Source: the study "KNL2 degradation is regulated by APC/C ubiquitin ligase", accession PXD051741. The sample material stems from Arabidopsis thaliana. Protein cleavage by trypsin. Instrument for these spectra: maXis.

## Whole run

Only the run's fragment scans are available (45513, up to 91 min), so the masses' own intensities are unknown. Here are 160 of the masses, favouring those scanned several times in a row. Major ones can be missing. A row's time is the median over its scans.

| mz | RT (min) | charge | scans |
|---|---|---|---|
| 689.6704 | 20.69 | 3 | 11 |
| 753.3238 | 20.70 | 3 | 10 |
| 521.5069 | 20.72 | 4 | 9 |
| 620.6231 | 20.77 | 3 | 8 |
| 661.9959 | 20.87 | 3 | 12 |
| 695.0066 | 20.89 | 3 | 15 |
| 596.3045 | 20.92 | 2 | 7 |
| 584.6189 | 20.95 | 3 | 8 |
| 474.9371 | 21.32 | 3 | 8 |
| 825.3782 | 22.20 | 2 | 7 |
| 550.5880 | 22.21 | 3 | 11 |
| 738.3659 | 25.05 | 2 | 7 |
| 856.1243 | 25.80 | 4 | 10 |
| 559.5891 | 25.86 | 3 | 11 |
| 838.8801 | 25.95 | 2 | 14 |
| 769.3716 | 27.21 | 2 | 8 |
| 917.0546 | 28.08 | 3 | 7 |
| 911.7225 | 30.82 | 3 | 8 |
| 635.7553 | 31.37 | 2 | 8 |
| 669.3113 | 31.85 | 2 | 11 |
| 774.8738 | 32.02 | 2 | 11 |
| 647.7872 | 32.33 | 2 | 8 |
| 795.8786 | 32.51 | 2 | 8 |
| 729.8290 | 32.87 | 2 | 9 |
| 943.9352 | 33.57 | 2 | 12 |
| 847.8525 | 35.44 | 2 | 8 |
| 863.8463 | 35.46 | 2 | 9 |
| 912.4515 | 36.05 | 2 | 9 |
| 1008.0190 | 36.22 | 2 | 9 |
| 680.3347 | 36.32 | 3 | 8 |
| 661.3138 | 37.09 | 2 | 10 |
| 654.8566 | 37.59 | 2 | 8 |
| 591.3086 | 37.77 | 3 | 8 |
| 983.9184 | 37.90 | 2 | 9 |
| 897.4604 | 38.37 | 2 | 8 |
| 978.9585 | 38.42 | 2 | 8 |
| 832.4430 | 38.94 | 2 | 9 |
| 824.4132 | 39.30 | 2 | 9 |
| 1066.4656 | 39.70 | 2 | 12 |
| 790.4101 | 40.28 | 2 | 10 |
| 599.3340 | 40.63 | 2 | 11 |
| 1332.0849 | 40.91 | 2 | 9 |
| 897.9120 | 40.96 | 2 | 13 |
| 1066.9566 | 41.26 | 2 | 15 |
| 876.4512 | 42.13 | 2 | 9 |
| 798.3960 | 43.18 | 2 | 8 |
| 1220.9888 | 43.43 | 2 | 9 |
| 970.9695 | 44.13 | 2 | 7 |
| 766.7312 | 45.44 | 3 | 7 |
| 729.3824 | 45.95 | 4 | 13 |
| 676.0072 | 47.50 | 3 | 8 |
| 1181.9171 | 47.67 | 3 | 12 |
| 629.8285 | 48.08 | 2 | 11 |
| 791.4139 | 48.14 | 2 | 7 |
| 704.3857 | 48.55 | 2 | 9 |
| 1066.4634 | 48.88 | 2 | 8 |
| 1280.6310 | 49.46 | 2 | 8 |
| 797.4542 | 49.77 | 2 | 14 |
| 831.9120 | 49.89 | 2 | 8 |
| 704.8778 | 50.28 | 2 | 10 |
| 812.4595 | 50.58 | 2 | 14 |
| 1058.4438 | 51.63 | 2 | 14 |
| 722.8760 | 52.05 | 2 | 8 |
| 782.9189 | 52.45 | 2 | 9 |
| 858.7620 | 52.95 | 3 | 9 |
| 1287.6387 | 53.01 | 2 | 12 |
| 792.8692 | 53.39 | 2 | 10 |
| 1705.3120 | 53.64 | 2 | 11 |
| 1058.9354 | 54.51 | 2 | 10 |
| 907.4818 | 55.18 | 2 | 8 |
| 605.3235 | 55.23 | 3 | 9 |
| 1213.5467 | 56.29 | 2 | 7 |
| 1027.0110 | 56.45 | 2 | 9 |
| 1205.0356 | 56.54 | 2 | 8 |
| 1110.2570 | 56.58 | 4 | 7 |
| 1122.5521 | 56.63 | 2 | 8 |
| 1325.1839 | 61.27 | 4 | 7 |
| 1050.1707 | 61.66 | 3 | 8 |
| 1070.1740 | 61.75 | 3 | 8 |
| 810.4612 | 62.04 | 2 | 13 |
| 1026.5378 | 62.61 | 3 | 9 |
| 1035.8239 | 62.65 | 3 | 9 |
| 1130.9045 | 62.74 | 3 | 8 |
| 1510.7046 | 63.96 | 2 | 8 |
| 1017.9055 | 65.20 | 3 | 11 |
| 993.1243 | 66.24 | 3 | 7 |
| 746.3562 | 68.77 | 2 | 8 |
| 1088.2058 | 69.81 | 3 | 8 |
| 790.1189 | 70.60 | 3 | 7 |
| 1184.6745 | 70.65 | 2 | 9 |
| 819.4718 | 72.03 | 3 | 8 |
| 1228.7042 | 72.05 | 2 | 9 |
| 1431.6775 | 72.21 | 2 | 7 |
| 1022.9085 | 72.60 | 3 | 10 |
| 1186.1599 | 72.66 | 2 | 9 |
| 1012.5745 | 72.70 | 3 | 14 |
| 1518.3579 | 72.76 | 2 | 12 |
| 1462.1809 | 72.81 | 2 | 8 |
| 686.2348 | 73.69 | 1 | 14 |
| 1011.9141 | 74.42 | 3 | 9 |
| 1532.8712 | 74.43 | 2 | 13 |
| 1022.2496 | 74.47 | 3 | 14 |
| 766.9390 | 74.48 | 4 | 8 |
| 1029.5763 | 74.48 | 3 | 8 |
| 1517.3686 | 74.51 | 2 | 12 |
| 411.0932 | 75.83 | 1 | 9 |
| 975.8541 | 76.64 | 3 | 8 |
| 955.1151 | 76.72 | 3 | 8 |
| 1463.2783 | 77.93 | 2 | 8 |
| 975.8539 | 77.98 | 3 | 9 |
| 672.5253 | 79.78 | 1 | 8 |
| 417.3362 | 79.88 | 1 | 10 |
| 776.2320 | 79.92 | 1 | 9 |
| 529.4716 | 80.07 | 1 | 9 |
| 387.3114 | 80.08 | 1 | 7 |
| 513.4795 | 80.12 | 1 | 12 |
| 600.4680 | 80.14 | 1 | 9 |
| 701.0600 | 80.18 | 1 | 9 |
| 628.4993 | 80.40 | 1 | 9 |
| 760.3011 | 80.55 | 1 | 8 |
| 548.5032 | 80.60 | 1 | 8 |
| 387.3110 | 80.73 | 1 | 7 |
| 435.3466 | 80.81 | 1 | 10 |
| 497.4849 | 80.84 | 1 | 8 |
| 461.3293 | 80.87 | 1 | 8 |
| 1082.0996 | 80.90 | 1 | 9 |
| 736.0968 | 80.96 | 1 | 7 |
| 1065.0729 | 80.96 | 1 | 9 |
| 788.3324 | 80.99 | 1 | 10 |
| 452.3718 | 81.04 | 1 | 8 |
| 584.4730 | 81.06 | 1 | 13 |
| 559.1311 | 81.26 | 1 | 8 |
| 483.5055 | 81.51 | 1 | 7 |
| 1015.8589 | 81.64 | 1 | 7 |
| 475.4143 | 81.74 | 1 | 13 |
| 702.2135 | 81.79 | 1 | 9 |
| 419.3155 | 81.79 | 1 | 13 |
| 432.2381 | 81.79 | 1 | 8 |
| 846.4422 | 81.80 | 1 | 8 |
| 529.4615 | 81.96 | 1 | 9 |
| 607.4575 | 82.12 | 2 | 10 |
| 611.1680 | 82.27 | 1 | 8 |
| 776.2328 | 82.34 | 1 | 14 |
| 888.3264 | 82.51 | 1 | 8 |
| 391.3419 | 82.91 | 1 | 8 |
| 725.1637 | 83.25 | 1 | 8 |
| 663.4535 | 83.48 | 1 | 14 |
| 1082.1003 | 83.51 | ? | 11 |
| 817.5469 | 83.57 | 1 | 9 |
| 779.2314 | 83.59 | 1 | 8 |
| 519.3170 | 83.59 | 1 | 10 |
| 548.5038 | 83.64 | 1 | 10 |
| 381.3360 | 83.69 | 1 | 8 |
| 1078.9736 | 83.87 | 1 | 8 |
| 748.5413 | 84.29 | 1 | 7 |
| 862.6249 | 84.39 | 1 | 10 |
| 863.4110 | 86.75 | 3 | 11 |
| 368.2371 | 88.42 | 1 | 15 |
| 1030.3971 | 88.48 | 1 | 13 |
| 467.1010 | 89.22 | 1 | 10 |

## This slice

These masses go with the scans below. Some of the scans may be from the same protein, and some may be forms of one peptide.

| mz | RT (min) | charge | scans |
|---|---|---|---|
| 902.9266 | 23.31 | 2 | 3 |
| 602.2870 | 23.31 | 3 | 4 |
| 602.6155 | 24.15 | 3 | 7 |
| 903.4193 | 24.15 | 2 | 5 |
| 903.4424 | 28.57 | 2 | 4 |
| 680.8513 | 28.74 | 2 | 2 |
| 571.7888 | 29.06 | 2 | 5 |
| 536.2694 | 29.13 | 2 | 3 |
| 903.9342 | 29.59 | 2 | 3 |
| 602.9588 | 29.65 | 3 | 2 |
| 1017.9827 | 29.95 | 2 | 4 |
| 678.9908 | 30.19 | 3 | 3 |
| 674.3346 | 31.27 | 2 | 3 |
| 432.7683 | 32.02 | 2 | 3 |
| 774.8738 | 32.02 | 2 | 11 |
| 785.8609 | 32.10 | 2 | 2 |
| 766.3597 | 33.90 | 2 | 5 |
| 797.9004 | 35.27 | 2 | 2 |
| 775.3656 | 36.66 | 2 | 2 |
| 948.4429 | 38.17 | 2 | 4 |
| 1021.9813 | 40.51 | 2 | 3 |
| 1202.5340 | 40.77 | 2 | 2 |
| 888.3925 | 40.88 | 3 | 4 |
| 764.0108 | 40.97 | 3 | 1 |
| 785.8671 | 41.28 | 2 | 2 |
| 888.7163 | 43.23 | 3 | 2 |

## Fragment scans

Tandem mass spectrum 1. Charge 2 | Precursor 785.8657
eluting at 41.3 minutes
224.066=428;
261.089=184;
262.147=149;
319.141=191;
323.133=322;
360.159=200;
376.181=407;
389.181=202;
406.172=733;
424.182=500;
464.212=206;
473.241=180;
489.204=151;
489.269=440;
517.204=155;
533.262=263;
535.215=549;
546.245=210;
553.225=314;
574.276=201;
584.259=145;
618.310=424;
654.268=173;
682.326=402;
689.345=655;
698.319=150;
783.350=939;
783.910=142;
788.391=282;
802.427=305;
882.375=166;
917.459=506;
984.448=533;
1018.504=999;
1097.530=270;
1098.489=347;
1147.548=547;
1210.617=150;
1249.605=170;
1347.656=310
Candidate sequences: no peptide assigned

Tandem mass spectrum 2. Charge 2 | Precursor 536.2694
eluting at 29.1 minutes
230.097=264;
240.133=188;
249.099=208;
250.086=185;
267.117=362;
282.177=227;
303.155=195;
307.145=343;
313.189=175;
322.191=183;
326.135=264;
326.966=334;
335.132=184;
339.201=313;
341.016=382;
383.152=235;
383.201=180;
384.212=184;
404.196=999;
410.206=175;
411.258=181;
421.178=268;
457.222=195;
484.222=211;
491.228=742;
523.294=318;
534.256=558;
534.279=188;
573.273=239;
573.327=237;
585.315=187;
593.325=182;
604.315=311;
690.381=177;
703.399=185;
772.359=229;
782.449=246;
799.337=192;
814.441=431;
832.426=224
Candidate sequences:
#1 C[Carbamidomethyl]PPILSPC[Carbamidomethyl]K 99%
Protein: Kinetochore-associated protein KNL-2 homolog (KNL2, F4KCE9)
Assignments: y2+ +C[Carbamidomethyl]K at 307.145; y3+ +P at 404.196; y4+ +S at 491.228; y5+ +L at 604.315; y7+ +PI at 814.441; a2+ at 230.097; int PILS at 411.258

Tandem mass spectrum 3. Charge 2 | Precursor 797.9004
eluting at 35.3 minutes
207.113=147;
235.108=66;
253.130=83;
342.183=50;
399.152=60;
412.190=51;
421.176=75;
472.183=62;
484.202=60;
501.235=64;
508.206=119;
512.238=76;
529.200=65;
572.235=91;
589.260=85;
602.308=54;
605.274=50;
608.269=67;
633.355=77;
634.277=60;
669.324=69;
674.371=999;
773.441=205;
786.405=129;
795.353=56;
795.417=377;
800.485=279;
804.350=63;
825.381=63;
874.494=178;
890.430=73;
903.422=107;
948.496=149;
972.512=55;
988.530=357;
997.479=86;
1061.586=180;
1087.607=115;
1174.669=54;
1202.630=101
Candidate sequences:
#1 SFGTDVNTVPSTIEK 99%
Protein: Kinetochore-associated protein KNL-2 homolog (KNL2, F4KCE9)
Assignments: y6+ at 674.371; y7+ +V at 773.441; y8+ +T at 874.494; y9+ +N at 988.530; y10+ +V at 1087.607; y11+ +D at 1202.630; b2+ +SF at 235.108; b5+ +GTD at 508.206; b6-H2O+ at 589.260; b8-H2O+ at 804.350; b9-H2O+ at 903.422; a2+ at 207.113; int FGTD at 421.176

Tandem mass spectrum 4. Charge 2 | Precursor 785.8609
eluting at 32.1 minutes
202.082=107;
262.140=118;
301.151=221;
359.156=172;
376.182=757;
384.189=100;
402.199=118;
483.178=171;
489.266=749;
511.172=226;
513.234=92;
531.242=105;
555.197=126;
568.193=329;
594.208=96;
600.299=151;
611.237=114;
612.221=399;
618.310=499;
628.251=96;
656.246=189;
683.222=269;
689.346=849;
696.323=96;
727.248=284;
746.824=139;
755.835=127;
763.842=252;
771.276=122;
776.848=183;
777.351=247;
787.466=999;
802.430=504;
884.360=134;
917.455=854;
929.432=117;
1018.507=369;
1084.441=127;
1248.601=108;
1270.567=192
Candidate sequences:
#1 SNVTETDIAEINDK with a sodium ion in place of a proton (+21.982 Da) (unlocalised) 90%
Protein: Kinetochore-associated protein KNL-2 homolog (KNL2, F4KCE9)
Assignments: y2+ +DK at 262.140; y3+ +N at 376.182; y4+ +I at 489.266; y5+ +E at 618.310; y6+ +A at 689.346; y7+ +I at 802.430; y11+ at 1270.567; b2+ +SN at 202.082; b3+ +V at 301.151; b4+ +T at 402.199; b5+ +E at 531.242; y3-NH3+ at 359.156; y5-H2O+ at 600.299; b4-H2O+ at 384.189; b5-H2O+ at 513.234; precursor-NH3++ at 777.351

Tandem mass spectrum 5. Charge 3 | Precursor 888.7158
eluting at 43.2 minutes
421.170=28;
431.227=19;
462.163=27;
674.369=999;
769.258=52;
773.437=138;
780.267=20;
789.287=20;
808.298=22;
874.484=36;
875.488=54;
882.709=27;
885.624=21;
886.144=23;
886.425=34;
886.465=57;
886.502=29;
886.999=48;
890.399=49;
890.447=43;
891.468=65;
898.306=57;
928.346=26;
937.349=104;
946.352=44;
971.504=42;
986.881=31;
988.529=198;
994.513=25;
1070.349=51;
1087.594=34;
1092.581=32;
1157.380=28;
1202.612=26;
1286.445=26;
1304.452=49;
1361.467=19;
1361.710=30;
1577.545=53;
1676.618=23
Relative to scan 3, the neutral mass is about 1069.34 Da heavier. The peaks in common include scan 3's y6+, y7+, y8+, y9+, y10+ and y11+. Moved by the same mass: scan 3's b2+ to 1304.452 (b11+ here), b5+ to 1577.545 (b14+ here).
Candidate sequences:
#1 VC[Carbamidomethyl]N[Deamidated]SC[Carbamidomethyl]FEGDSFGTDVNTVPSTIEK 95%
Protein: Kinetochore-associated protein KNL-2 homolog (KNL2, F4KCE9)
Assignments: y6+ at 674.369; y7+ +V at 773.437; y8+ +T at 874.484; y9+ +N at 988.529; y10+ +V at 1087.594; y11+ +D at 1202.612; b4+ at 462.163; b6+ +C[Carbamidomethyl]F at 769.258; b7+ +E at 898.306; b9+ +GD at 1070.349; b10+ +S at 1157.380; b11+ +F at 1304.452; b12+ +G at 1361.467; b14+ +TD at 1577.545; b15+ +V at 1676.618; y9-NH3+ at 971.504; b11-H2O+ at 1286.445; precursor-H2O+++ at 882.709; int FGTD at 421.170

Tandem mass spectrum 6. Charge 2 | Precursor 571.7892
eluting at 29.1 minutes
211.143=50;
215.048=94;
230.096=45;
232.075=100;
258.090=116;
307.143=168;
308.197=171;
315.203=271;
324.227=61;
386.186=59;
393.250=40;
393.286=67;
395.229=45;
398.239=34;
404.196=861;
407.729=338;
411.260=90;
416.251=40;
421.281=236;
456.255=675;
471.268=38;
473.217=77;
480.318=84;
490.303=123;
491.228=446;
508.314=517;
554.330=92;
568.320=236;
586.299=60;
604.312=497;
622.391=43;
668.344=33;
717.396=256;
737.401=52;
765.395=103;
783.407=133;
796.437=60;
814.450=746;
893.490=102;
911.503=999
Relative to scan 2, this peptide measures about 71.04 Da heavier. The peaks in common include that scan's y2+, y3+, y4+, y5+ and y7+.
Candidate sequences:
#1 AC[Carbamidomethyl]PPILSPC[Carbamidomethyl]K 99%
Protein: Kinetochore-associated protein KNL-2 homolog (KNL2, F4KCE9)
Assignments: y2+ +C[Carbamidomethyl]K at 307.143; y3+ +P at 404.196; y4+ +S at 491.228; y5+ +L at 604.312; y6+ +I at 717.396; y7+ +P at 814.450; y7++ at 407.729; y8+ +P at 911.503; y8++ at 456.255; b2+ +AC[Carbamidomethyl] at 232.075; y3-H2O+ at 386.186; y4-H2O+ at 473.217; y5-H2O+ at 586.299; y7-H2O+ at 796.437; y8-H2O+ at 893.490; int PI at 211.143; int C[Carbamidomethyl]P-CO at 230.096; int C[Carbamidomethyl]P at 258.090; int PPI at 308.197; int PIL at 324.227; int PILS at 411.260; int PPIL at 421.281; int PPILS at 508.314; int PILSPC[Carbamidomethyl] at 668.344

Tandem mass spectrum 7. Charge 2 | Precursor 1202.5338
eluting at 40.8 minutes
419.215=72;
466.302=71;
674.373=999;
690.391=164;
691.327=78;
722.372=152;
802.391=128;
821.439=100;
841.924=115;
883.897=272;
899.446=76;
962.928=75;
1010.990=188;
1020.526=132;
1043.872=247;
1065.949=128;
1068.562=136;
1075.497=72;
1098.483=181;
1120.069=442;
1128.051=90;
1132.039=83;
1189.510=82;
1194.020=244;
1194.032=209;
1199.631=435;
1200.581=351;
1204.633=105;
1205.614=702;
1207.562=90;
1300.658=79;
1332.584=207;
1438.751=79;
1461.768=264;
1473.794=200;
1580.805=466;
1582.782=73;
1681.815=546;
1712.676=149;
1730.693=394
Candidate sequences:
#1 NSC[Carbamidomethyl]FEGDSFGTDVNTVPSTIEK 45%
Protein: Kinetochore-associated protein KNL-2 homolog (KNL2, F4KCE9), if the peptide is right
Assignments: y6+ at 674.373; b16+ at 1730.693; b16-H2O+ at 1712.676; precursor-NH3++ at 1194.020

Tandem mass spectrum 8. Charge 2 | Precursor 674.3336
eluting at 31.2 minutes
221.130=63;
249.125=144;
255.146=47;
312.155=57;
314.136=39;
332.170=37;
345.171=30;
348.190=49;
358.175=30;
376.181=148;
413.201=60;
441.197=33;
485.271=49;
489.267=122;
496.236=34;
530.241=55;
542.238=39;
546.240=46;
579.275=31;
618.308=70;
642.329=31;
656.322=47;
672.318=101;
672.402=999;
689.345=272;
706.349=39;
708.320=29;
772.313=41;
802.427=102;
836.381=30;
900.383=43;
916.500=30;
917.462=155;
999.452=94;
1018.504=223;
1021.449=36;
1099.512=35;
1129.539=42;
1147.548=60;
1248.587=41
Compared with scan 4, this peptide measures about 223.05 Da lighter. Recurring here: scan 4's y3+, y4+, y5+, y6+ and y7+.
Candidate sequences:
#1 VTETDIAEINDK 99%
Protein: Kinetochore-associated protein KNL-2 homolog (KNL2, F4KCE9)
Assignments: y3+ +NDK at 376.181; y4+ +I at 489.267; y5+ +E at 618.308; y6+ +A at 689.345; y6++ at 345.171; y7+ +I at 802.427; y8+ +D at 917.462; y9+ +T at 1018.504; y10+ +E at 1147.548; y11+ +T at 1248.587; b5+ at 546.240; y3-H2O+ at 358.175; y6-NH3+ at 672.318; y10-H2O+ at 1129.539; b3-H2O+ at 312.155; b4-H2O+ at 413.201

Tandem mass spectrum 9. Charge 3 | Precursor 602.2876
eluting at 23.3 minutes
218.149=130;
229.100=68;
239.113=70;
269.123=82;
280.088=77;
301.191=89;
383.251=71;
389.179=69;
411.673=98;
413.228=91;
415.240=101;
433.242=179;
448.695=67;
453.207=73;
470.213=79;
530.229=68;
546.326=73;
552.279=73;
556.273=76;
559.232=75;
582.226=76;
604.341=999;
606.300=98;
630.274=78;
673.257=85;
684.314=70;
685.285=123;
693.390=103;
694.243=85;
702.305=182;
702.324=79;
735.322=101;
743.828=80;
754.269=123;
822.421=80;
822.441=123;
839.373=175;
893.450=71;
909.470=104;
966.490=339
Candidate sequences:
#1 KTANDGDHGSEFLNTAK 99%
Protein: Kinetochore-associated protein KNL-2 homolog (KNL2, F4KCE9)
Assignments: y2+ +AK at 218.149; y4+ +NT at 433.242; y5+ +L at 546.326; y6+ +F at 693.390; y7+ +E at 822.441; y8+ +S at 909.470; y9+ +G at 966.490; y10++ +H at 552.279; b3+ +KTA at 301.191; b7+ at 702.305; b8+ +H at 839.373; b9++ +G at 448.695; b12++ +SEF at 630.274; b14++ +LN at 743.828; b7-NH3+ at 685.285; b8-NH3++ at 411.673; b14-NH3++ at 735.322

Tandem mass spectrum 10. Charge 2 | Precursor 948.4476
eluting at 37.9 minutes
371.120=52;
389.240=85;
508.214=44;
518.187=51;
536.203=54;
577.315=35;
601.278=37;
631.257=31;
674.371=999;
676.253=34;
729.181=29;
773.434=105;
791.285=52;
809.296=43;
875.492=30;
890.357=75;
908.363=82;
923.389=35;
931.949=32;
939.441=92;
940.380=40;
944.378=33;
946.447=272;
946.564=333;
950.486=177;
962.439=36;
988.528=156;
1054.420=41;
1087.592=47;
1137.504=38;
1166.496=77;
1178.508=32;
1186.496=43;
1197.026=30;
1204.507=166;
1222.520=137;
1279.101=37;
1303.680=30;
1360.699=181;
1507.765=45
Relative to scan 3, the neutral mass is about 301.09 Da heavier. The peaks in common include that scan's y6+, y7+, y9+ and y10+. Moved by the same mass: that scan's b2+ to 536.203 (b5+ here), b5+ to 809.296 (b8+ here).
Candidate sequences:
#1 EGDSFGTDVNTVPSTIEK 99%
Protein: Kinetochore-associated protein KNL-2 homolog (KNL2, F4KCE9)
Assignments: y3+ +IEK at 389.240; y5+ +ST at 577.315; y6+ +P at 674.371; y7+ +V at 773.434; y9+ +NT at 988.528; y10+ +V at 1087.592; y12+ +TD at 1303.680; y13+ +G at 1360.699; y14+ +F at 1507.765; b5+ at 536.203; b8+ +GTD at 809.296; b9+ +V at 908.363; b12+ +NTV at 1222.520; b4-H2O+ at 371.120; b5-H2O+ at 518.187; b7-H2O+ at 676.253; b8-H2O+ at 791.285; b9-H2O+ at 890.357; b12-H2O+ at 1204.507; precursor-H2O++ at 939.441

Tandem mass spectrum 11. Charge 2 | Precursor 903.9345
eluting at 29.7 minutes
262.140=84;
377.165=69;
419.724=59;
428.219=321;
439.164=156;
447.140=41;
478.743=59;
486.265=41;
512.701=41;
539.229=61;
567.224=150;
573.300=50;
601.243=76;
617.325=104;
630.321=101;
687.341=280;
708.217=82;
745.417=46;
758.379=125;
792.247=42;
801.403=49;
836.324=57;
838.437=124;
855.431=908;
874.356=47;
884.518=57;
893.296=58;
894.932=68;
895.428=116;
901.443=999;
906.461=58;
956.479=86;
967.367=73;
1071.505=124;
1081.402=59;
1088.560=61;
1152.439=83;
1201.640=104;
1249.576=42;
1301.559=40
Candidate sequences:
#1 EKSNVTETDIAEIN[Deamidated]DK 30%
Protein: Kinetochore-associated protein KNL-2 homolog (KNL2, F4KCE9), if the peptide is right
Assignments: y2+ +DK at 262.140; y3+ +N[Deamidated] at 377.165; y11+ at 1249.576; precursor-H2O++ at 894.932; precursor-NH3++ at 895.428

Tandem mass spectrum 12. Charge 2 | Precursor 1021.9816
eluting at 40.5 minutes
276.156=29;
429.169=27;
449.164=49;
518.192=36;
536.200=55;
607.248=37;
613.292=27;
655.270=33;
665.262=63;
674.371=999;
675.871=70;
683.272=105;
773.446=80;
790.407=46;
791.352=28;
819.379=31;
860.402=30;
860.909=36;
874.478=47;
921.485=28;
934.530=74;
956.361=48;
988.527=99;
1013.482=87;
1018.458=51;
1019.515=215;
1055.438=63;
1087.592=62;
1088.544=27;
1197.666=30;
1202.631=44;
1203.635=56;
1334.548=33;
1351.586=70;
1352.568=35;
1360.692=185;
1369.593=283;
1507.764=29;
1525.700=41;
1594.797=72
Relative to scan 10, this peptide measures about 147.07 Da heavier. The peaks in common include that scan's y6+, y7+, y9+, y10+, y13+ and y14+. Shifted by that mass: scan 10's b5+ to 683.272 (b6+ here), b8+ to 956.361 (b9+ here), b9+ to 1055.438 (b10+ here), b12+ to 1369.593 (b13+ here).
Candidate sequences:
#1 FEGDSFGTDVNTVPSTIEK 99%
Protein: Kinetochore-associated protein KNL-2 homolog (KNL2, F4KCE9)
Assignments: y2+ +EK at 276.156; y6+ at 674.371; y7+ +V at 773.446; y8+ +T at 874.478; y9+ +N at 988.527; y10+ +V at 1087.592; y11+ +D at 1202.631; y13+ +GT at 1360.692; y14+ +F at 1507.764; y15+ +S at 1594.797; b4+ at 449.164; b5+ +S at 536.200; b6+ +F at 683.272; b9+ +GTD at 956.361; b10+ +V at 1055.438; b13+ +NTV at 1369.593; b5-H2O+ at 518.192; b6-H2O+ at 665.262; b13-H2O+ at 1351.586; b13-NH3+ at 1352.568; a6+ at 655.270; precursor-NH3++ at 1013.482; y11+ 13C at 1203.635

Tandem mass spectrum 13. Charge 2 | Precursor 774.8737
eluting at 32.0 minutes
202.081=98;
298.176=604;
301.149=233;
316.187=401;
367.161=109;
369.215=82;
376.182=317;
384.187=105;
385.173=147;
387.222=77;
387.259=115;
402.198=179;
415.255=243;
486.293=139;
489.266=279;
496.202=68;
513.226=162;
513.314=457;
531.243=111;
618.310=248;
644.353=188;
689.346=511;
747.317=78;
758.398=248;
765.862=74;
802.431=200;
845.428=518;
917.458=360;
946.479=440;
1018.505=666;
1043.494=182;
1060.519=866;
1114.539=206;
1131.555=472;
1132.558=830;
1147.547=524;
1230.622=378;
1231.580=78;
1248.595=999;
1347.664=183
Compared with scan 4, this peptide measures about 21.97 Da lighter. Recurring here: that scan's b3+, b4+, b5+, y3+, y4+, y5+, y6+ and y7+. Moved by the same mass: scan 4's y11+ to 1248.595.
Candidate sequences:
#1 SNVTETDIAEINDK 99%
Protein: Kinetochore-associated protein KNL-2 homolog (KNL2, F4KCE9)
Assignments: y3+ +NDK at 376.182; y4+ +I at 489.266; y5+ +E at 618.310; y6+ +A at 689.346; y7+ +I at 802.431; y8+ +D at 917.458; y9+ +T at 1018.505; y10+ +E at 1147.547; y11+ +T at 1248.595; y12+ +V at 1347.664; b2+ +SN at 202.081; b3+ +V at 301.149; b4+ +T at 402.198; b5+ +E at 531.243; b7+ +TD at 747.317; y11-NH3+ at 1231.580; b4-H2O+ at 384.187; b4-NH3+ at 385.173; b5-H2O+ at 513.226; precursor-H2O++ at 765.862

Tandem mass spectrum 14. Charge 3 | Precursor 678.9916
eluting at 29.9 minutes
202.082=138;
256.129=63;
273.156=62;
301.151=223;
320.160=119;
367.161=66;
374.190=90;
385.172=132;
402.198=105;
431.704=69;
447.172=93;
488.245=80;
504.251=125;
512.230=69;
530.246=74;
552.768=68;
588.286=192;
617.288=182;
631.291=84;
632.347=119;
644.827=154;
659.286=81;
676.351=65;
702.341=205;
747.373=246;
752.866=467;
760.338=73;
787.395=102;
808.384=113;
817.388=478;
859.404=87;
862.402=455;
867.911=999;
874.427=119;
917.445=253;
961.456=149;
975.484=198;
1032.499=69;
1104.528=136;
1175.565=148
Against scan 13, the neutral mass is about 486.22 Da heavier. The peaks in common include scan 13's b2+, b3+ and b4+. Moved by the same mass: scan 13's y3+ to 862.402 (y9+ here), y4+ to 975.484 (y10+ here), y5+ to 1104.528 (y11+ here), y6+ to 1175.565 (y12+ here).
Candidate sequences:
#1 SNVTETDIAEIN[Deamidated]DKGGSGAR 99%
Protein: Kinetochore-associated protein KNL-2 homolog (KNL2, F4KCE9)
Assignments: y6+ at 504.251; y7+ +K at 632.347; y8+ +D at 747.373; y8++ at 374.190; y9+ +N[Deamidated] at 862.402; y9++ at 431.704; y10+ +I at 975.484; y10++ at 488.245; y11+ +E at 1104.528; y11++ at 552.768; y12+ +A at 1175.565; y12++ at 588.286; y13++ +I at 644.827; y14++ +D at 702.341; y15++ +T at 752.866; y16++ +E at 817.388; y17++ +T at 867.911; y18++ +V at 917.445; b2+ +SN at 202.082; b3+ +V at 301.151; b4+ +T at 402.198; y16-H2O++ at 808.384; y17-NH3++ at 859.404; b4-NH3+ at 385.172; a3+ at 273.156; int TETD at 447.172

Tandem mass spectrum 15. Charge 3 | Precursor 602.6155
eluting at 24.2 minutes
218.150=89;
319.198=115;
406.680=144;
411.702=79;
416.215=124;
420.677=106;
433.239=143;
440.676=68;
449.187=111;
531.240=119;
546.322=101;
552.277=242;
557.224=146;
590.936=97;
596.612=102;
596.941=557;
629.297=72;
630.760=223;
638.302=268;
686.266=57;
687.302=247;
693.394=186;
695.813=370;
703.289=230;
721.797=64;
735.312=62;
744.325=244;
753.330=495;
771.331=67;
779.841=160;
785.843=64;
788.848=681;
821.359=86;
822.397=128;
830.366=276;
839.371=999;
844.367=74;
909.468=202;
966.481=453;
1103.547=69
Compared with scan 9, the neutral mass is about 0.98 Da heavier. The peaks in common include scan 9's y2+, y4+, y5+, y6+, y8+, y9+ and y10++. Moved by the same mass, divided by the ion's charge: scan 9's b7+ to 703.289, b9++ to 449.187, b12++ to 630.760, b14++ to 744.325.
Candidate sequences:
#1 KTAN[Deamidated]DGDHGSEFLNTAK 99%
Protein: Kinetochore-associated protein KNL-2 homolog (KNL2, F4KCE9)
Assignments: y2+ +AK at 218.150; y3+ +T at 319.198; y4+ +N at 433.239; y5+ +L at 546.322; y6+ +F at 693.394; y8+ +SE at 909.468; y9+ +G at 966.481; y10+ +H at 1103.547; y10++ at 552.277; y12++ +GD at 638.302; y13++ +D at 695.813; y14++ +N[Deamidated] at 753.330; y15++ +A at 788.848; y16++ +T at 839.371; b4+ at 416.215; b5+ +D at 531.240; b7+ +GD at 703.289; b8++ +H at 420.677; b9++ +G at 449.187; b11++ +SE at 557.224; b12++ +F at 630.760; b13++ +L at 687.302; b14++ +N at 744.325; b16++ +TA at 830.366; y12-H2O++ at 629.297; y15-H2O++ at 779.841; b7-NH3+ at 686.266; b9-NH3++ at 440.676; b14-H2O++ at 735.312; b15-H2O++ at 785.843; b16-H2O++ at 821.359; precursor-H2O+++ at 596.612; precursor-NH3+++ at 596.941

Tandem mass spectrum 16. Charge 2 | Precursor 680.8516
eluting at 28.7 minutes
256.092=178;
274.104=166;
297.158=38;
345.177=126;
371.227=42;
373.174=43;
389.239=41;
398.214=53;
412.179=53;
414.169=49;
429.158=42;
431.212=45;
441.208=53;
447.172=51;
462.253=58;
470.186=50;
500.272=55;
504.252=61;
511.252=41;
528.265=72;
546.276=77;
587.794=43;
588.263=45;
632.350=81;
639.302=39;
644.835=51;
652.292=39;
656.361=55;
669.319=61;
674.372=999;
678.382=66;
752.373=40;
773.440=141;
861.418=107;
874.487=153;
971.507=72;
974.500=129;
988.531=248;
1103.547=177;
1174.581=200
Against scan 3, the neutral mass is about 234.10 Da lighter. Recurring here: that scan's y6+, y7+, y8+ and y9+. Shifted by that mass: scan 3's b5+ to 274.104 (b3+ here).
Candidate sequences:
#1 GTDVNTVPSTIEK 99%
Protein: Kinetochore-associated protein KNL-2 homolog (KNL2, F4KCE9)
Assignments: y3+ +IEK at 389.239; y6+ +PST at 674.372; y7+ +V at 773.440; y8+ +T at 874.487; y9+ +N at 988.531; b3+ +GTD at 274.104; b4+ +V at 373.174; b6+ +NT at 588.263; y3-H2O+ at 371.227; y6-H2O+ at 656.361; y9-NH3+ at 971.507; b3-H2O+ at 256.092; b5-NH3+ at 470.186; b7-H2O+ at 669.319; a4+ at 345.177; int STIE at 431.212; int PSTIE at 528.265

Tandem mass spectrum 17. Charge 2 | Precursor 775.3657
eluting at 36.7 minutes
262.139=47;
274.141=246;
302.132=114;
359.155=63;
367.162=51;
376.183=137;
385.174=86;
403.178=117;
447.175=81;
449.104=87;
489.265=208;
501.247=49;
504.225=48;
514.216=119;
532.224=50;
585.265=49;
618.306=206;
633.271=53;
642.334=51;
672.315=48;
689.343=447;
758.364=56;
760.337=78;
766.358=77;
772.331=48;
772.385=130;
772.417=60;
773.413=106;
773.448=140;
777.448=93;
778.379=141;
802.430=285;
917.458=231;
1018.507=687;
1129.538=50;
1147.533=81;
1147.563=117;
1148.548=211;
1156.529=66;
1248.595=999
Relative to scan 13, the neutral mass is about 0.98 Da heavier. The peaks in common include that scan's y3+, y4+, y5+, y6+, y7+, y8+, y9+ and y11+. Moved by the same mass: scan 13's b3+ to 302.132, b4+ to 403.178, b5+ to 532.224.
Candidate sequences:
#1 SN[Deamidated]VTETDIAEINDK 95%
Protein: Kinetochore-associated protein KNL-2 homolog (KNL2, F4KCE9)
Assignments: y2+ +DK at 262.139; y3+ +N at 376.183; y4+ +I at 489.265; y5+ +E at 618.306; y6+ +A at 689.343; y7+ +I at 802.430; y8+ +D at 917.458; y9+ +T at 1018.507; y11+ +TE at 1248.595; b3+ +SN[Deamidated]V at 302.132; b4+ +T at 403.178; b5+ +E at 532.224; b6+ +T at 633.271; y3-NH3+ at 359.155; y6-NH3+ at 672.315; y9-NH3++ at 501.247; y10-H2O+ at 1129.538; b4-H2O+ at 385.174; b5-H2O+ at 514.216; b11-H2O+ at 1156.529; a3+ at 274.141; a5+ at 504.225; precursor-H2O++ at 766.358; int TETD at 447.175

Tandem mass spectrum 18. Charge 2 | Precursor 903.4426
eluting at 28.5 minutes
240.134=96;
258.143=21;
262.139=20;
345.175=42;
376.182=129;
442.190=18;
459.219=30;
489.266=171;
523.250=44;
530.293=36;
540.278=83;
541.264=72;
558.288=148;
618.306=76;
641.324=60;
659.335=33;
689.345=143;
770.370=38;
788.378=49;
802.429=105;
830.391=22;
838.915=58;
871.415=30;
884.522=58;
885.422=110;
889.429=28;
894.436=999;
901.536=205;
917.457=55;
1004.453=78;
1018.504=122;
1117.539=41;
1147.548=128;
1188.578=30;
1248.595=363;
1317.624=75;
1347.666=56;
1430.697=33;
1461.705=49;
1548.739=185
Relative to scan 13, the neutral mass is about 257.14 Da heavier. Shared peaks include scan 13's y5+, y6+, y7+, y8+, y9+, y10+, y11+ and y12+. Moved by the same mass: that scan's b2+ to 459.219 (b4+ here), b3+ to 558.288 (b5+ here), b4+ to 659.335 (b6+ here), b5+ to 788.378 (b7+ here), b7+ to 1004.453 (b9+ here).
Candidate sequences:
#1 EKSNVTETDIAEINDK 99%
Protein: Kinetochore-associated protein KNL-2 homolog (KNL2, F4KCE9)
Assignments: y2+ +DK at 262.139; y3+ +N at 376.182; y4+ +I at 489.266; y5+ +E at 618.306; y6+ +A at 689.345; y7+ +I at 802.429; y8+ +D at 917.457; y9+ +T at 1018.504; y10+ +E at 1147.548; y11+ +T at 1248.595; y12+ +V at 1347.666; y13+ +N at 1461.705; y14+ +S at 1548.739; y15++ +K at 838.915; b2+ +EK at 258.143; b3+ +S at 345.175; b4+ +N at 459.219; b5+ +V at 558.288; b6+ +T at 659.335; b7+ +E at 788.378; b8+ +T at 889.429; b9+ +D at 1004.453; b10+ +I at 1117.539; b11+ +A at 1188.578; b12+ +E at 1317.624; b13+ +I at 1430.697; b15++ +ND at 830.391; b2-H2O+ at 240.134; b4-NH3+ at 442.190; b5-H2O+ at 540.278; b5-NH3+ at 541.264; b6-H2O+ at 641.324; b7-H2O+ at 770.370; b8-H2O+ at 871.415; a5+ at 530.293; precursor-H2O++ at 894.436

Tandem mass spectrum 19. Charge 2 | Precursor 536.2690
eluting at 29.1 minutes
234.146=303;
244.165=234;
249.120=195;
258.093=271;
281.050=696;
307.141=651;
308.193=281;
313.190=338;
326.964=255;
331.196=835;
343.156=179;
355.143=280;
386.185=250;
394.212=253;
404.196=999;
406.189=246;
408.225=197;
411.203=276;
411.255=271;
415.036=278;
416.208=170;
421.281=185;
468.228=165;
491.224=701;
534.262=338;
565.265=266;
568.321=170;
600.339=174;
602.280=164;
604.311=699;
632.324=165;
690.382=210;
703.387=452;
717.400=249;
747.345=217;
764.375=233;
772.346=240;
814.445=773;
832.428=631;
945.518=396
Same precursor as scan 2 and at about the same time. Recurring here: that scan's y2+, y3+, y4+, y5+ and y7+.
Candidate sequences:
#1 C[Carbamidomethyl]PPILSPC[Carbamidomethyl]K 99%
Protein: Kinetochore-associated protein KNL-2 homolog (KNL2, F4KCE9)
Assignments: y2+ +C[Carbamidomethyl]K at 307.141; y3+ +P at 404.196; y4+ +S at 491.224; y5+ +L at 604.311; y6+ +I at 717.400; y7+ +P at 814.445; b2+ +C[Carbamidomethyl]P at 258.093; b3+ +P at 355.143; b4+ +I at 468.228; y3-H2O+ at 386.185; int PPIL at 421.281

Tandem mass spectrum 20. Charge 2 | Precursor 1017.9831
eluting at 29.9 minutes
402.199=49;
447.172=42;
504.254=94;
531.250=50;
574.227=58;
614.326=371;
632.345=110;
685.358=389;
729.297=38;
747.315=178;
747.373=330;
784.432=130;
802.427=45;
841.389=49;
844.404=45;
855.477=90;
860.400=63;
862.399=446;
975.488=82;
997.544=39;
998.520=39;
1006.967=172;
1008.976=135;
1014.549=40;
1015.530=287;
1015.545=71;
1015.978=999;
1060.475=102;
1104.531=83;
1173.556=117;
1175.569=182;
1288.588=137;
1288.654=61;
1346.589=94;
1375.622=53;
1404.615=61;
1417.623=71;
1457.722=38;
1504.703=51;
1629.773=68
The same neutral mass as scan 14, at another charge and at about the same time. Recurring here: that scan's b4+, y6+, y7+, y8+, y9+, y10+, y11+ and y12+.
Candidate sequences:
#1 SNVTETDIAEIN[Deamidated]DKGGSGAR 99%
Protein: Kinetochore-associated protein KNL-2 homolog (KNL2, F4KCE9)
Assignments: y6+ at 504.254; y7+ +K at 632.345; y8+ +D at 747.373; y9+ +N[Deamidated] at 862.399; y10+ +I at 975.488; y11+ +E at 1104.531; y12+ +A at 1175.569; y13+ +I at 1288.654; y15+ +TD at 1504.703; b4+ at 402.199; b5+ +E at 531.250; b7+ +TD at 747.315; b8+ +I at 860.400; b10+ +AE at 1060.475; b11+ +I at 1173.556; b12+ +N[Deamidated] at 1288.588; y7-H2O+ at 614.326; y9-H2O+ at 844.404; b7-H2O+ at 729.297; precursor-H2O++ at 1008.976; int TETD at 447.172

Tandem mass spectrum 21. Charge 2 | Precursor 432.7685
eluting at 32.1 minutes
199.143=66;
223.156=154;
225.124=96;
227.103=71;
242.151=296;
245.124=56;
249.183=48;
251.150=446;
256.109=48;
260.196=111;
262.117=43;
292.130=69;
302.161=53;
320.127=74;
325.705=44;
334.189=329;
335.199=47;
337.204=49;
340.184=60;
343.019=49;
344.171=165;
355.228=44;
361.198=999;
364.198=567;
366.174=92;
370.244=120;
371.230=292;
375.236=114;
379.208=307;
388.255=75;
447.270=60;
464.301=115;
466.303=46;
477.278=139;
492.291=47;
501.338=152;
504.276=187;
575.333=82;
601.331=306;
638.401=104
Candidate sequences:
#1 [Delta:H(2)C(2)]-SLHLQIK 90%
Protein: Kinetochore-associated protein KNL-2 homolog (KNL2, F4KCE9)
Assignments: y2+ +IK at 260.196; y3+ +Q at 388.255; y4+ +L at 501.338; y5+ +H at 638.401; b3+ +[Delta:H(2)C(2)]-SLH at 364.198; b4+ +L at 477.278; y3-H2O+ at 370.244; y3-NH3+ at 371.230; a2+ at 199.143; int HLQ at 379.208; int LHLQ at 492.291

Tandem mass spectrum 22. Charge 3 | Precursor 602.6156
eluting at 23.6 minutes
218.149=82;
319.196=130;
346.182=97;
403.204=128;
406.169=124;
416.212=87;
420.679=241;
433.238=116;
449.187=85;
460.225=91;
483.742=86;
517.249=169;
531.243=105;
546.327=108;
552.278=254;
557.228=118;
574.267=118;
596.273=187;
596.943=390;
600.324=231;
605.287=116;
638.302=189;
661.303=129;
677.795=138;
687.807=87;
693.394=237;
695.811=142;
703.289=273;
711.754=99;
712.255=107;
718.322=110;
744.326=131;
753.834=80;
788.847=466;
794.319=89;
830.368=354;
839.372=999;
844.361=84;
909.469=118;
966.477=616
Same precursor as scan 15. The peaks in common include scan 15's y6+, y8+, y9+, y10++, y12++, y13++, y15++ and y16++.
Candidate sequences:
#1 KTAN[Deamidated]DGDHGSEFLNTAK 98%
Protein: Kinetochore-associated protein KNL-2 homolog (KNL2, F4KCE9)
Assignments: y2+ +AK at 218.149; y3+ +T at 319.196; y4+ +N at 433.238; y5+ +L at 546.327; y6+ +F at 693.394; y8+ +SE at 909.469; y9+ +G at 966.477; y9++ at 483.742; y10++ +H at 552.278; y12++ +GD at 638.302; y13++ +D at 695.811; y15++ +AN[Deamidated] at 788.847; y16++ +T at 839.372; b4+ at 416.212; b5+ +D at 531.243; b7+ +GD at 703.289; b8++ +H at 420.679; b9++ +G at 449.187; b11++ +SE at 557.228; b14++ +FLN at 744.326; b16++ +TA at 830.368; y7-NH3++ at 403.204; precursor-NH3+++ at 596.943

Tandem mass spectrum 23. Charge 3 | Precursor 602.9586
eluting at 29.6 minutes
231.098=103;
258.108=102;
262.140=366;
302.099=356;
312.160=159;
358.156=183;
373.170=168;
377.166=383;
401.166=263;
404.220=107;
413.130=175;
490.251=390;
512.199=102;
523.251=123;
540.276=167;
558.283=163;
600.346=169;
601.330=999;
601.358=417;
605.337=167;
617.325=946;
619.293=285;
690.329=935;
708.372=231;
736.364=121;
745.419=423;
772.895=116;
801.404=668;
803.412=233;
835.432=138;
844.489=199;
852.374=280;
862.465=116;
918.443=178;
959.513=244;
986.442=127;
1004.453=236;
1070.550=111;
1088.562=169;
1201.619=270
Relative to scan 18, this peptide measures about 0.98 Da heavier. Recurring here: that scan's b5+, b9+ and y2+. Shifted by that mass: that scan's y3+ to 377.166, y4+ to 490.251, y5+ to 619.293, y6+ to 690.329, y7+ to 803.412.
Candidate sequences:
#1 EKSNVTETDIAEIN[Deamidated]DK 99%
Protein: Kinetochore-associated protein KNL-2 homolog (KNL2, F4KCE9)
Assignments: y2+ +DK at 262.140; y3+ +N[Deamidated] at 377.166; y4+ +I at 490.251; y5+ +E at 619.293; y6+ +A at 690.329; y7+ +I at 803.412; y8+ +D at 918.443; b5+ at 558.283; b9+ at 1004.453; b5-H2O+ at 540.276; b9-H2O+ at 986.442

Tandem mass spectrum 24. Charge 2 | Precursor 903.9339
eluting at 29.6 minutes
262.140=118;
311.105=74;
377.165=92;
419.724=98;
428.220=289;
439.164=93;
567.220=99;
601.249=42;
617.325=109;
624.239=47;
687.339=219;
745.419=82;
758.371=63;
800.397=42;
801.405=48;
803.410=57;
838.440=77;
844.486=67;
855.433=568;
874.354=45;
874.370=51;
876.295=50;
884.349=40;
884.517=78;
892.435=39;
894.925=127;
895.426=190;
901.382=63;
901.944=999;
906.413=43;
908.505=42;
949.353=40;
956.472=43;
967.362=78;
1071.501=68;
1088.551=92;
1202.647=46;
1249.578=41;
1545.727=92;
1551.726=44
The same neutral mass as scan 23, in a different charge state and at about the same time. The peaks in common include that scan's y2+, y3+ and y7+.
Candidate sequences:
#1 EKSNVTETDIAEIN[Deamidated]DK 65%
Protein: Kinetochore-associated protein KNL-2 homolog (KNL2, F4KCE9), if the peptide is right
Assignments: y2+ +DK at 262.140; y3+ +N[Deamidated] at 377.165; y7+ at 803.410; y11+ at 1249.578; b14+ at 1545.727; precursor-H2O++ at 894.925; precursor-NH3++ at 895.426

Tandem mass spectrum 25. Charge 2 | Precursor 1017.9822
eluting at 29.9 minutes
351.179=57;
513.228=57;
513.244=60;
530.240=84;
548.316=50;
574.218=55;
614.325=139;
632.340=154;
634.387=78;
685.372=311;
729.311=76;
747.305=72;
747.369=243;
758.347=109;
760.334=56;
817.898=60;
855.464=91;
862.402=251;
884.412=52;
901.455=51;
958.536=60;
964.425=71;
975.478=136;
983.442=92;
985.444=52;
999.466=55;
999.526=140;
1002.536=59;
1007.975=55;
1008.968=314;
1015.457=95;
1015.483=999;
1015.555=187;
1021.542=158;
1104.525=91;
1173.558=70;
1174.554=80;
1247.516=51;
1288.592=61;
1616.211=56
Same precursor as scan 20 and at about the same time. The peaks in common include scan 20's b7+, b11+, b12+, y7+, y8+, y9+, y10+ and y11+.
Candidate sequences:
#1 SNVTETDIAEIN[Deamidated]DKGGSGAR 90%
Protein: Kinetochore-associated protein KNL-2 homolog (KNL2, F4KCE9)
Assignments: y7+ at 632.340; y8+ +D at 747.369; y9+ +N[Deamidated] at 862.402; y10+ +I at 975.478; y11+ +E at 1104.525; b7+ at 747.305; b11+ at 1173.558; b12+ +N[Deamidated] at 1288.592; y7-H2O+ at 614.325; b5-H2O+ at 513.228; b7-H2O+ at 729.311; precursor-H2O++ at 1008.968; b11+ 13C at 1174.554

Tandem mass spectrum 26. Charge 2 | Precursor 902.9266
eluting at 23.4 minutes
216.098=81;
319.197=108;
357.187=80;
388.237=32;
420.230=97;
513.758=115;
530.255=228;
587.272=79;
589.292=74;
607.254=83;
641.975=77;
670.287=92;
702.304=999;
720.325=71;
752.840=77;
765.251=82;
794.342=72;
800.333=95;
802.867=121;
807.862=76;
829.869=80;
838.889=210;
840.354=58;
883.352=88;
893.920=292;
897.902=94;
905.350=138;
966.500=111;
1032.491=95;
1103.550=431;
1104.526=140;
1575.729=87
Against scan 15, the neutral mass is about 0.99 Da lighter. Shared peaks include that scan's y3+, y9+ and y10+. Moved by the same mass, divided by the ion's charge: scan 15's b5+ to 530.255, b7+ to 702.304, b16++ to 829.869, y14++ to 752.840, y16++ to 838.889.
Candidate sequences:
#1 KTANDGDHGSEFLNTAK 99%
Protein: Kinetochore-associated protein KNL-2 homolog (KNL2, F4KCE9)
Assignments: y3+ +TAK at 319.197; y9+ at 966.500; y10+ +H at 1103.550; y14++ at 752.840; y15+ +A at 1575.729; y16++ +T at 838.889; b5+ at 530.255; b6+ +G at 587.272; b7+ +D at 702.304; b15++ at 794.342; b16++ +A at 829.869; precursor-H2O++ at 893.920; int NT at 216.098

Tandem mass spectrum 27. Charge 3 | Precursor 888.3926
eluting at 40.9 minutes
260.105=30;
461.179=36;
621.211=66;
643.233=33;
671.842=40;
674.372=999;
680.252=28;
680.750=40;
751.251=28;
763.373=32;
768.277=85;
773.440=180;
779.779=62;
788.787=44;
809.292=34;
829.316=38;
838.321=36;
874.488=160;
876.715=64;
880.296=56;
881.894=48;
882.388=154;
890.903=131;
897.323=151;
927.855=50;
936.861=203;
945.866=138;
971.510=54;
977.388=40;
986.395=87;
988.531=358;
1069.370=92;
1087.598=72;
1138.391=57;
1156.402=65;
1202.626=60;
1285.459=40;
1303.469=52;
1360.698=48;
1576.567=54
Against scan 5, this peptide measures about 0.97 Da lighter. The peaks in common include that scan's y6+, y7+, y8+, y9+, y10+ and y11+. Shifted by that mass: that scan's b6+ to 768.277, b7+ to 897.323, b9+ to 1069.370, b10+ to 1156.402, b11+ to 1303.469.
Candidate sequences:
#1 VC[Carbamidomethyl]NSC[Carbamidomethyl]FEGDSFGTDVNTVPSTIEK 99%
Protein: Kinetochore-associated protein KNL-2 homolog (KNL2, F4KCE9)
Assignments: y6+ at 674.372; y7+ +V at 773.440; y8+ +T at 874.488; y9+ +N at 988.531; y10+ +V at 1087.598; y11+ +D at 1202.626; y13+ +GT at 1360.698; b2+ +VC[Carbamidomethyl] at 260.105; b4+ +NS at 461.179; b5+ +C[Carbamidomethyl] at 621.211; b6+ +F at 768.277; b7+ +E at 897.323; b9+ +GD at 1069.370; b10+ +S at 1156.402; b11+ +F at 1303.469; b14+ +GTD at 1576.567; y9-NH3+ at 971.510; y13-H2O++ at 671.842; b6-NH3+ at 751.251; b7-NH3+ at 880.296; b10-H2O+ at 1138.391; b11-H2O+ at 1285.459; precursor-H2O+++ at 882.388

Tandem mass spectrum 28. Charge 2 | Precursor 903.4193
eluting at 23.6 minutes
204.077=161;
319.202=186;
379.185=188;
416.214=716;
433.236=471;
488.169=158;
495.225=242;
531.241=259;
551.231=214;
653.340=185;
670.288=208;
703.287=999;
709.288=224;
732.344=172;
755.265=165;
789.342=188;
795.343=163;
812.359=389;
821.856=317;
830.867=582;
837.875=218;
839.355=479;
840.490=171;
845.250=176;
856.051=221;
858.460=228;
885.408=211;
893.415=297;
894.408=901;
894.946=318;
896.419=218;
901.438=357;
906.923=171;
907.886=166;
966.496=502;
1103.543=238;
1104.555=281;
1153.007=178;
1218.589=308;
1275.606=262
Same neutral mass as scan 15, at another charge. Recurring here: that scan's b4+, b5+, b7+, y3+, y4+, y9+, y10+ and y16++.
Candidate sequences:
#1 KTAN[Deamidated]DGDHGSEFLNTAK 95%
Protein: Kinetochore-associated protein KNL-2 homolog (KNL2, F4KCE9)
Assignments: y3+ +TAK at 319.202; y4+ +N at 433.236; y9+ at 966.496; y10+ +H at 1103.543; y11+ +D at 1218.589; y12+ +G at 1275.606; y16++ at 839.355; b4+ at 416.214; b5+ +D at 531.241; b7+ +GD at 703.287; y16-NH3++ at 830.867; b16-NH3++ at 821.856; precursor-H2O++ at 894.408; y10+ 13C at 1104.555

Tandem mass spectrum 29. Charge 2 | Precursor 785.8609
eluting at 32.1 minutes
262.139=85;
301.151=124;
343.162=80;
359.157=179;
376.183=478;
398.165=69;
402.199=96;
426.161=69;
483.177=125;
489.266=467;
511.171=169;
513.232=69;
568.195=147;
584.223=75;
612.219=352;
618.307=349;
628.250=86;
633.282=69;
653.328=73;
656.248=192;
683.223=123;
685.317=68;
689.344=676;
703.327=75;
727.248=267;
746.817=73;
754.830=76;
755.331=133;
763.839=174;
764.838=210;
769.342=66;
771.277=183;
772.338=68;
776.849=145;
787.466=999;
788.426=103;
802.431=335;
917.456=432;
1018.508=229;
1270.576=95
The same neutral mass and time as scan 4, whose b4+, y2+, y3+, y4+, y5+, y6+, y7+ and y11+ are here too. So this is probably the same peptide, though this scan can't settle it alone.
Candidate sequences: unassigned

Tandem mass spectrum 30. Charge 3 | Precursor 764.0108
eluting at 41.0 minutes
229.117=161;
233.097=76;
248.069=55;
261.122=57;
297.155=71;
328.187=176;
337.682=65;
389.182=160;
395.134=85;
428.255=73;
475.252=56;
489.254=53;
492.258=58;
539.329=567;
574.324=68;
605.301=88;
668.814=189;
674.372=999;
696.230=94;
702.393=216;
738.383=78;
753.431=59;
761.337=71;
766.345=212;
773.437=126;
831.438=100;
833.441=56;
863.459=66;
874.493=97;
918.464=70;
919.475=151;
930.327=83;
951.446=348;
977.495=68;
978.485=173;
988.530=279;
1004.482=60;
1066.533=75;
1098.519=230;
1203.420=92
Compared with scan 12, this peptide measures about 247.06 Da heavier. The peaks in common include scan 12's y6+, y7+, y8+ and y9+. Shifted by that mass: that scan's b4+ to 696.230 (b6+ here), b6+ to 930.327 (b8+ here), b9+ to 1203.420 (b11+ here).
Candidate sequences:
#1 SC[Carbamidomethyl]FEGDSFGTDVNTVPSTIEK 90%
Protein: Kinetochore-associated protein KNL-2 homolog (KNL2, F4KCE9)
Assignments: y6+ at 674.372; y7+ +V at 773.437; y8+ +T at 874.493; y9+ +N at 988.530; b2+ +SC[Carbamidomethyl] at 248.069; b3+ +F at 395.134; b6+ +EGD at 696.230; b8+ +SF at 930.327; b11+ +GTD at 1203.420

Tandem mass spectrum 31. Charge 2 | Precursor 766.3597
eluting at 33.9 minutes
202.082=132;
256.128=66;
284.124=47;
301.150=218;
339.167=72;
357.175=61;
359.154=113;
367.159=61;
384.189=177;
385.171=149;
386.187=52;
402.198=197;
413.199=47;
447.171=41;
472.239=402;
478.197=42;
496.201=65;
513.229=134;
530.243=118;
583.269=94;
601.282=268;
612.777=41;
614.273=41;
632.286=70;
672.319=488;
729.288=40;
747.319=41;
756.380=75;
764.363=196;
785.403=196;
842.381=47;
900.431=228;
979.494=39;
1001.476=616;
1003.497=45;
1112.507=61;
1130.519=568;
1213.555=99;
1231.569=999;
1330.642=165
Against scan 13, the neutral mass is about 17.03 Da lighter. Shared peaks include scan 13's b2+, b3+, b4+ and b7+. Moved by the same mass: that scan's y3+ to 359.154, y4+ to 472.239, y5+ to 601.282, y6+ to 672.319, y7+ to 785.403.
Candidate sequences:
#1 SNVTETDIAEIN[Ammonia-loss]DK 75%
Protein: Kinetochore-associated protein KNL-2 homolog (KNL2, F4KCE9), if the peptide is right
Assignments: y3+ +N[Ammonia-loss]DK at 359.154; y4+ +I at 472.239; y5+ +E at 601.282; y6+ +A at 672.319; y7+ +I at 785.403; y8+ +D at 900.431; y9+ +T at 1001.476; y10+ +E at 1130.519; y11+ +T at 1231.569; y12+ +V at 1330.642; b2+ +SN at 202.082; b3+ +V at 301.150; b4+ +T at 402.198; b6+ +ET at 632.286; b7+ +D at 747.319; y5-H2O+ at 583.269; y10-H2O+ at 1112.507; y11-H2O+ at 1213.555; b3-NH3+ at 284.124; b4-H2O+ at 384.189; b4-NH3+ at 385.171; b5-H2O+ at 513.229; b6-H2O+ at 614.273; b8-H2O+ at 842.381; int TETD at 447.171

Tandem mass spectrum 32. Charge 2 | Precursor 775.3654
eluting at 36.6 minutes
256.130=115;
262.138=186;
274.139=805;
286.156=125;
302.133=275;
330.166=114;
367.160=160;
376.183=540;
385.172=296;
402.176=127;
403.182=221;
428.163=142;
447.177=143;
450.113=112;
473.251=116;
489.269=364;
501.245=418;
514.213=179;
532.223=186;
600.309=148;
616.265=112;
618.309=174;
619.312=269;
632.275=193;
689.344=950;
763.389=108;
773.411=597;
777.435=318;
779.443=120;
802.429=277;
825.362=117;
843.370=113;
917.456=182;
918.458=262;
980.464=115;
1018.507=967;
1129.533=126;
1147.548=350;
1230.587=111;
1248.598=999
The same precursor as scan 17 and at about the same time. Recurring here: scan 17's y3+, y4+, y5+, y6+, y7+, y8+, y9+ and y11+.
Candidate sequences:
#1 SN[Deamidated]VTETDIAEINDK 95%
Protein: Kinetochore-associated protein KNL-2 homolog (KNL2, F4KCE9)
Assignments: y2+ +DK at 262.138; y3+ +N at 376.183; y4+ +I at 489.269; y5+ +E at 618.309; y6+ +A at 689.344; y7+ +I at 802.429; y8+ +D at 917.456; y9+ +T at 1018.507; y10+ +E at 1147.548; y11+ +T at 1248.598; b3+ +SN[Deamidated]V at 302.133; b4+ +T at 403.182; b5+ +E at 532.223; y9-NH3++ at 501.245; y10-H2O+ at 1129.533; y11-H2O+ at 1230.587; b4-H2O+ at 385.172; b5-H2O+ at 514.213; b8-H2O+ at 843.370; a3+ at 274.139; int VTE at 330.166

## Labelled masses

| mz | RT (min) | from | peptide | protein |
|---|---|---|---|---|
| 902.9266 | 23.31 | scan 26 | KTANDGDHGSEFLNTAK | KNL2 |
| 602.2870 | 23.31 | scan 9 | KTANDGDHGSEFLNTAK | KNL2 |
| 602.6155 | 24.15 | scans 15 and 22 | KTAN[Deamidated]DGDHGSEFLNTAK | KNL2 |
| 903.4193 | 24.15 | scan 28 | KTAN[Deamidated]DGDHGSEFLNTAK | KNL2 |
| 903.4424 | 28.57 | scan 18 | EKSNVTETDIAEINDK | KNL2 |
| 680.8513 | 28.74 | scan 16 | GTDVNTVPSTIEK | KNL2 |
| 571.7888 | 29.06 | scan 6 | AC[Carbamidomethyl]PPILSPC[Carbamidomethyl]K | KNL2 |
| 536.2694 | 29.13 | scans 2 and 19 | C[Carbamidomethyl]PPILSPC[Carbamidomethyl]K | KNL2 |
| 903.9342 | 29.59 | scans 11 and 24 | EKSNVTETDIAEIN[Deamidated]DK (uncertain) | KNL2, if the peptide is right |
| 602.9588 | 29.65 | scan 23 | EKSNVTETDIAEIN[Deamidated]DK | KNL2 |
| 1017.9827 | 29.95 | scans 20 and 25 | SNVTETDIAEIN[Deamidated]DKGGSGAR | KNL2 |
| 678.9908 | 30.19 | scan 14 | SNVTETDIAEIN[Deamidated]DKGGSGAR | KNL2 |
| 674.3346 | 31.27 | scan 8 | VTETDIAEINDK | KNL2 |
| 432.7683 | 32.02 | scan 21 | [Delta:H(2)C(2)]-SLHLQIK | KNL2 |
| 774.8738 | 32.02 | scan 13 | SNVTETDIAEINDK | KNL2 |
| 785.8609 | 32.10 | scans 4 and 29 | SNVTETDIAEINDK with a sodium ion in place of a proton (+21.982 Da) (unlocalised) | KNL2 |
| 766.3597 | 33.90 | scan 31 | SNVTETDIAEIN[Ammonia-loss]DK (uncertain) | KNL2, if the peptide is right |
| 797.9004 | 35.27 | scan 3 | SFGTDVNTVPSTIEK | KNL2 |
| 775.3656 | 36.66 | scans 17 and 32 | SN[Deamidated]VTETDIAEINDK | KNL2 |
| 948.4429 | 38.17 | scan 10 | EGDSFGTDVNTVPSTIEK | KNL2 |
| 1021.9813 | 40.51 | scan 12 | FEGDSFGTDVNTVPSTIEK | KNL2 |
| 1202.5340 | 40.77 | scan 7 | NSC[Carbamidomethyl]FEGDSFGTDVNTVPSTIEK (only a guess) | KNL2, if the peptide is right |
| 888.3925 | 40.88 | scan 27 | VC[Carbamidomethyl]NSC[Carbamidomethyl]FEGDSFGTDVNTVPSTIEK | KNL2 |
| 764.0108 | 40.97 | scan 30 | SC[Carbamidomethyl]FEGDSFGTDVNTVPSTIEK | KNL2 |
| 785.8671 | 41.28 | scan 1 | unknown | - |
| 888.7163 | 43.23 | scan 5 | VC[Carbamidomethyl]N[Deamidated]SC[Carbamidomethyl]FEGDSFGTDVNTVPSTIEK | KNL2 |

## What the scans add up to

- Scans 2, 3, 4, 5, 6, 8, 9, 10, 12, 13, 14, 15, 16, 17, 18, 19, 20, 21, 22, 23, 25, 26, 27, 28, 30 and 32: 14 peptides of Kinetochore-associated protein KNL-2 homolog (KNL2, F4KCE9). These scans cover residues 112-145, 160-181, 190-196 and 206-222 of its 598 residues. Scans 7, 11, 24 and 31 may belong here too.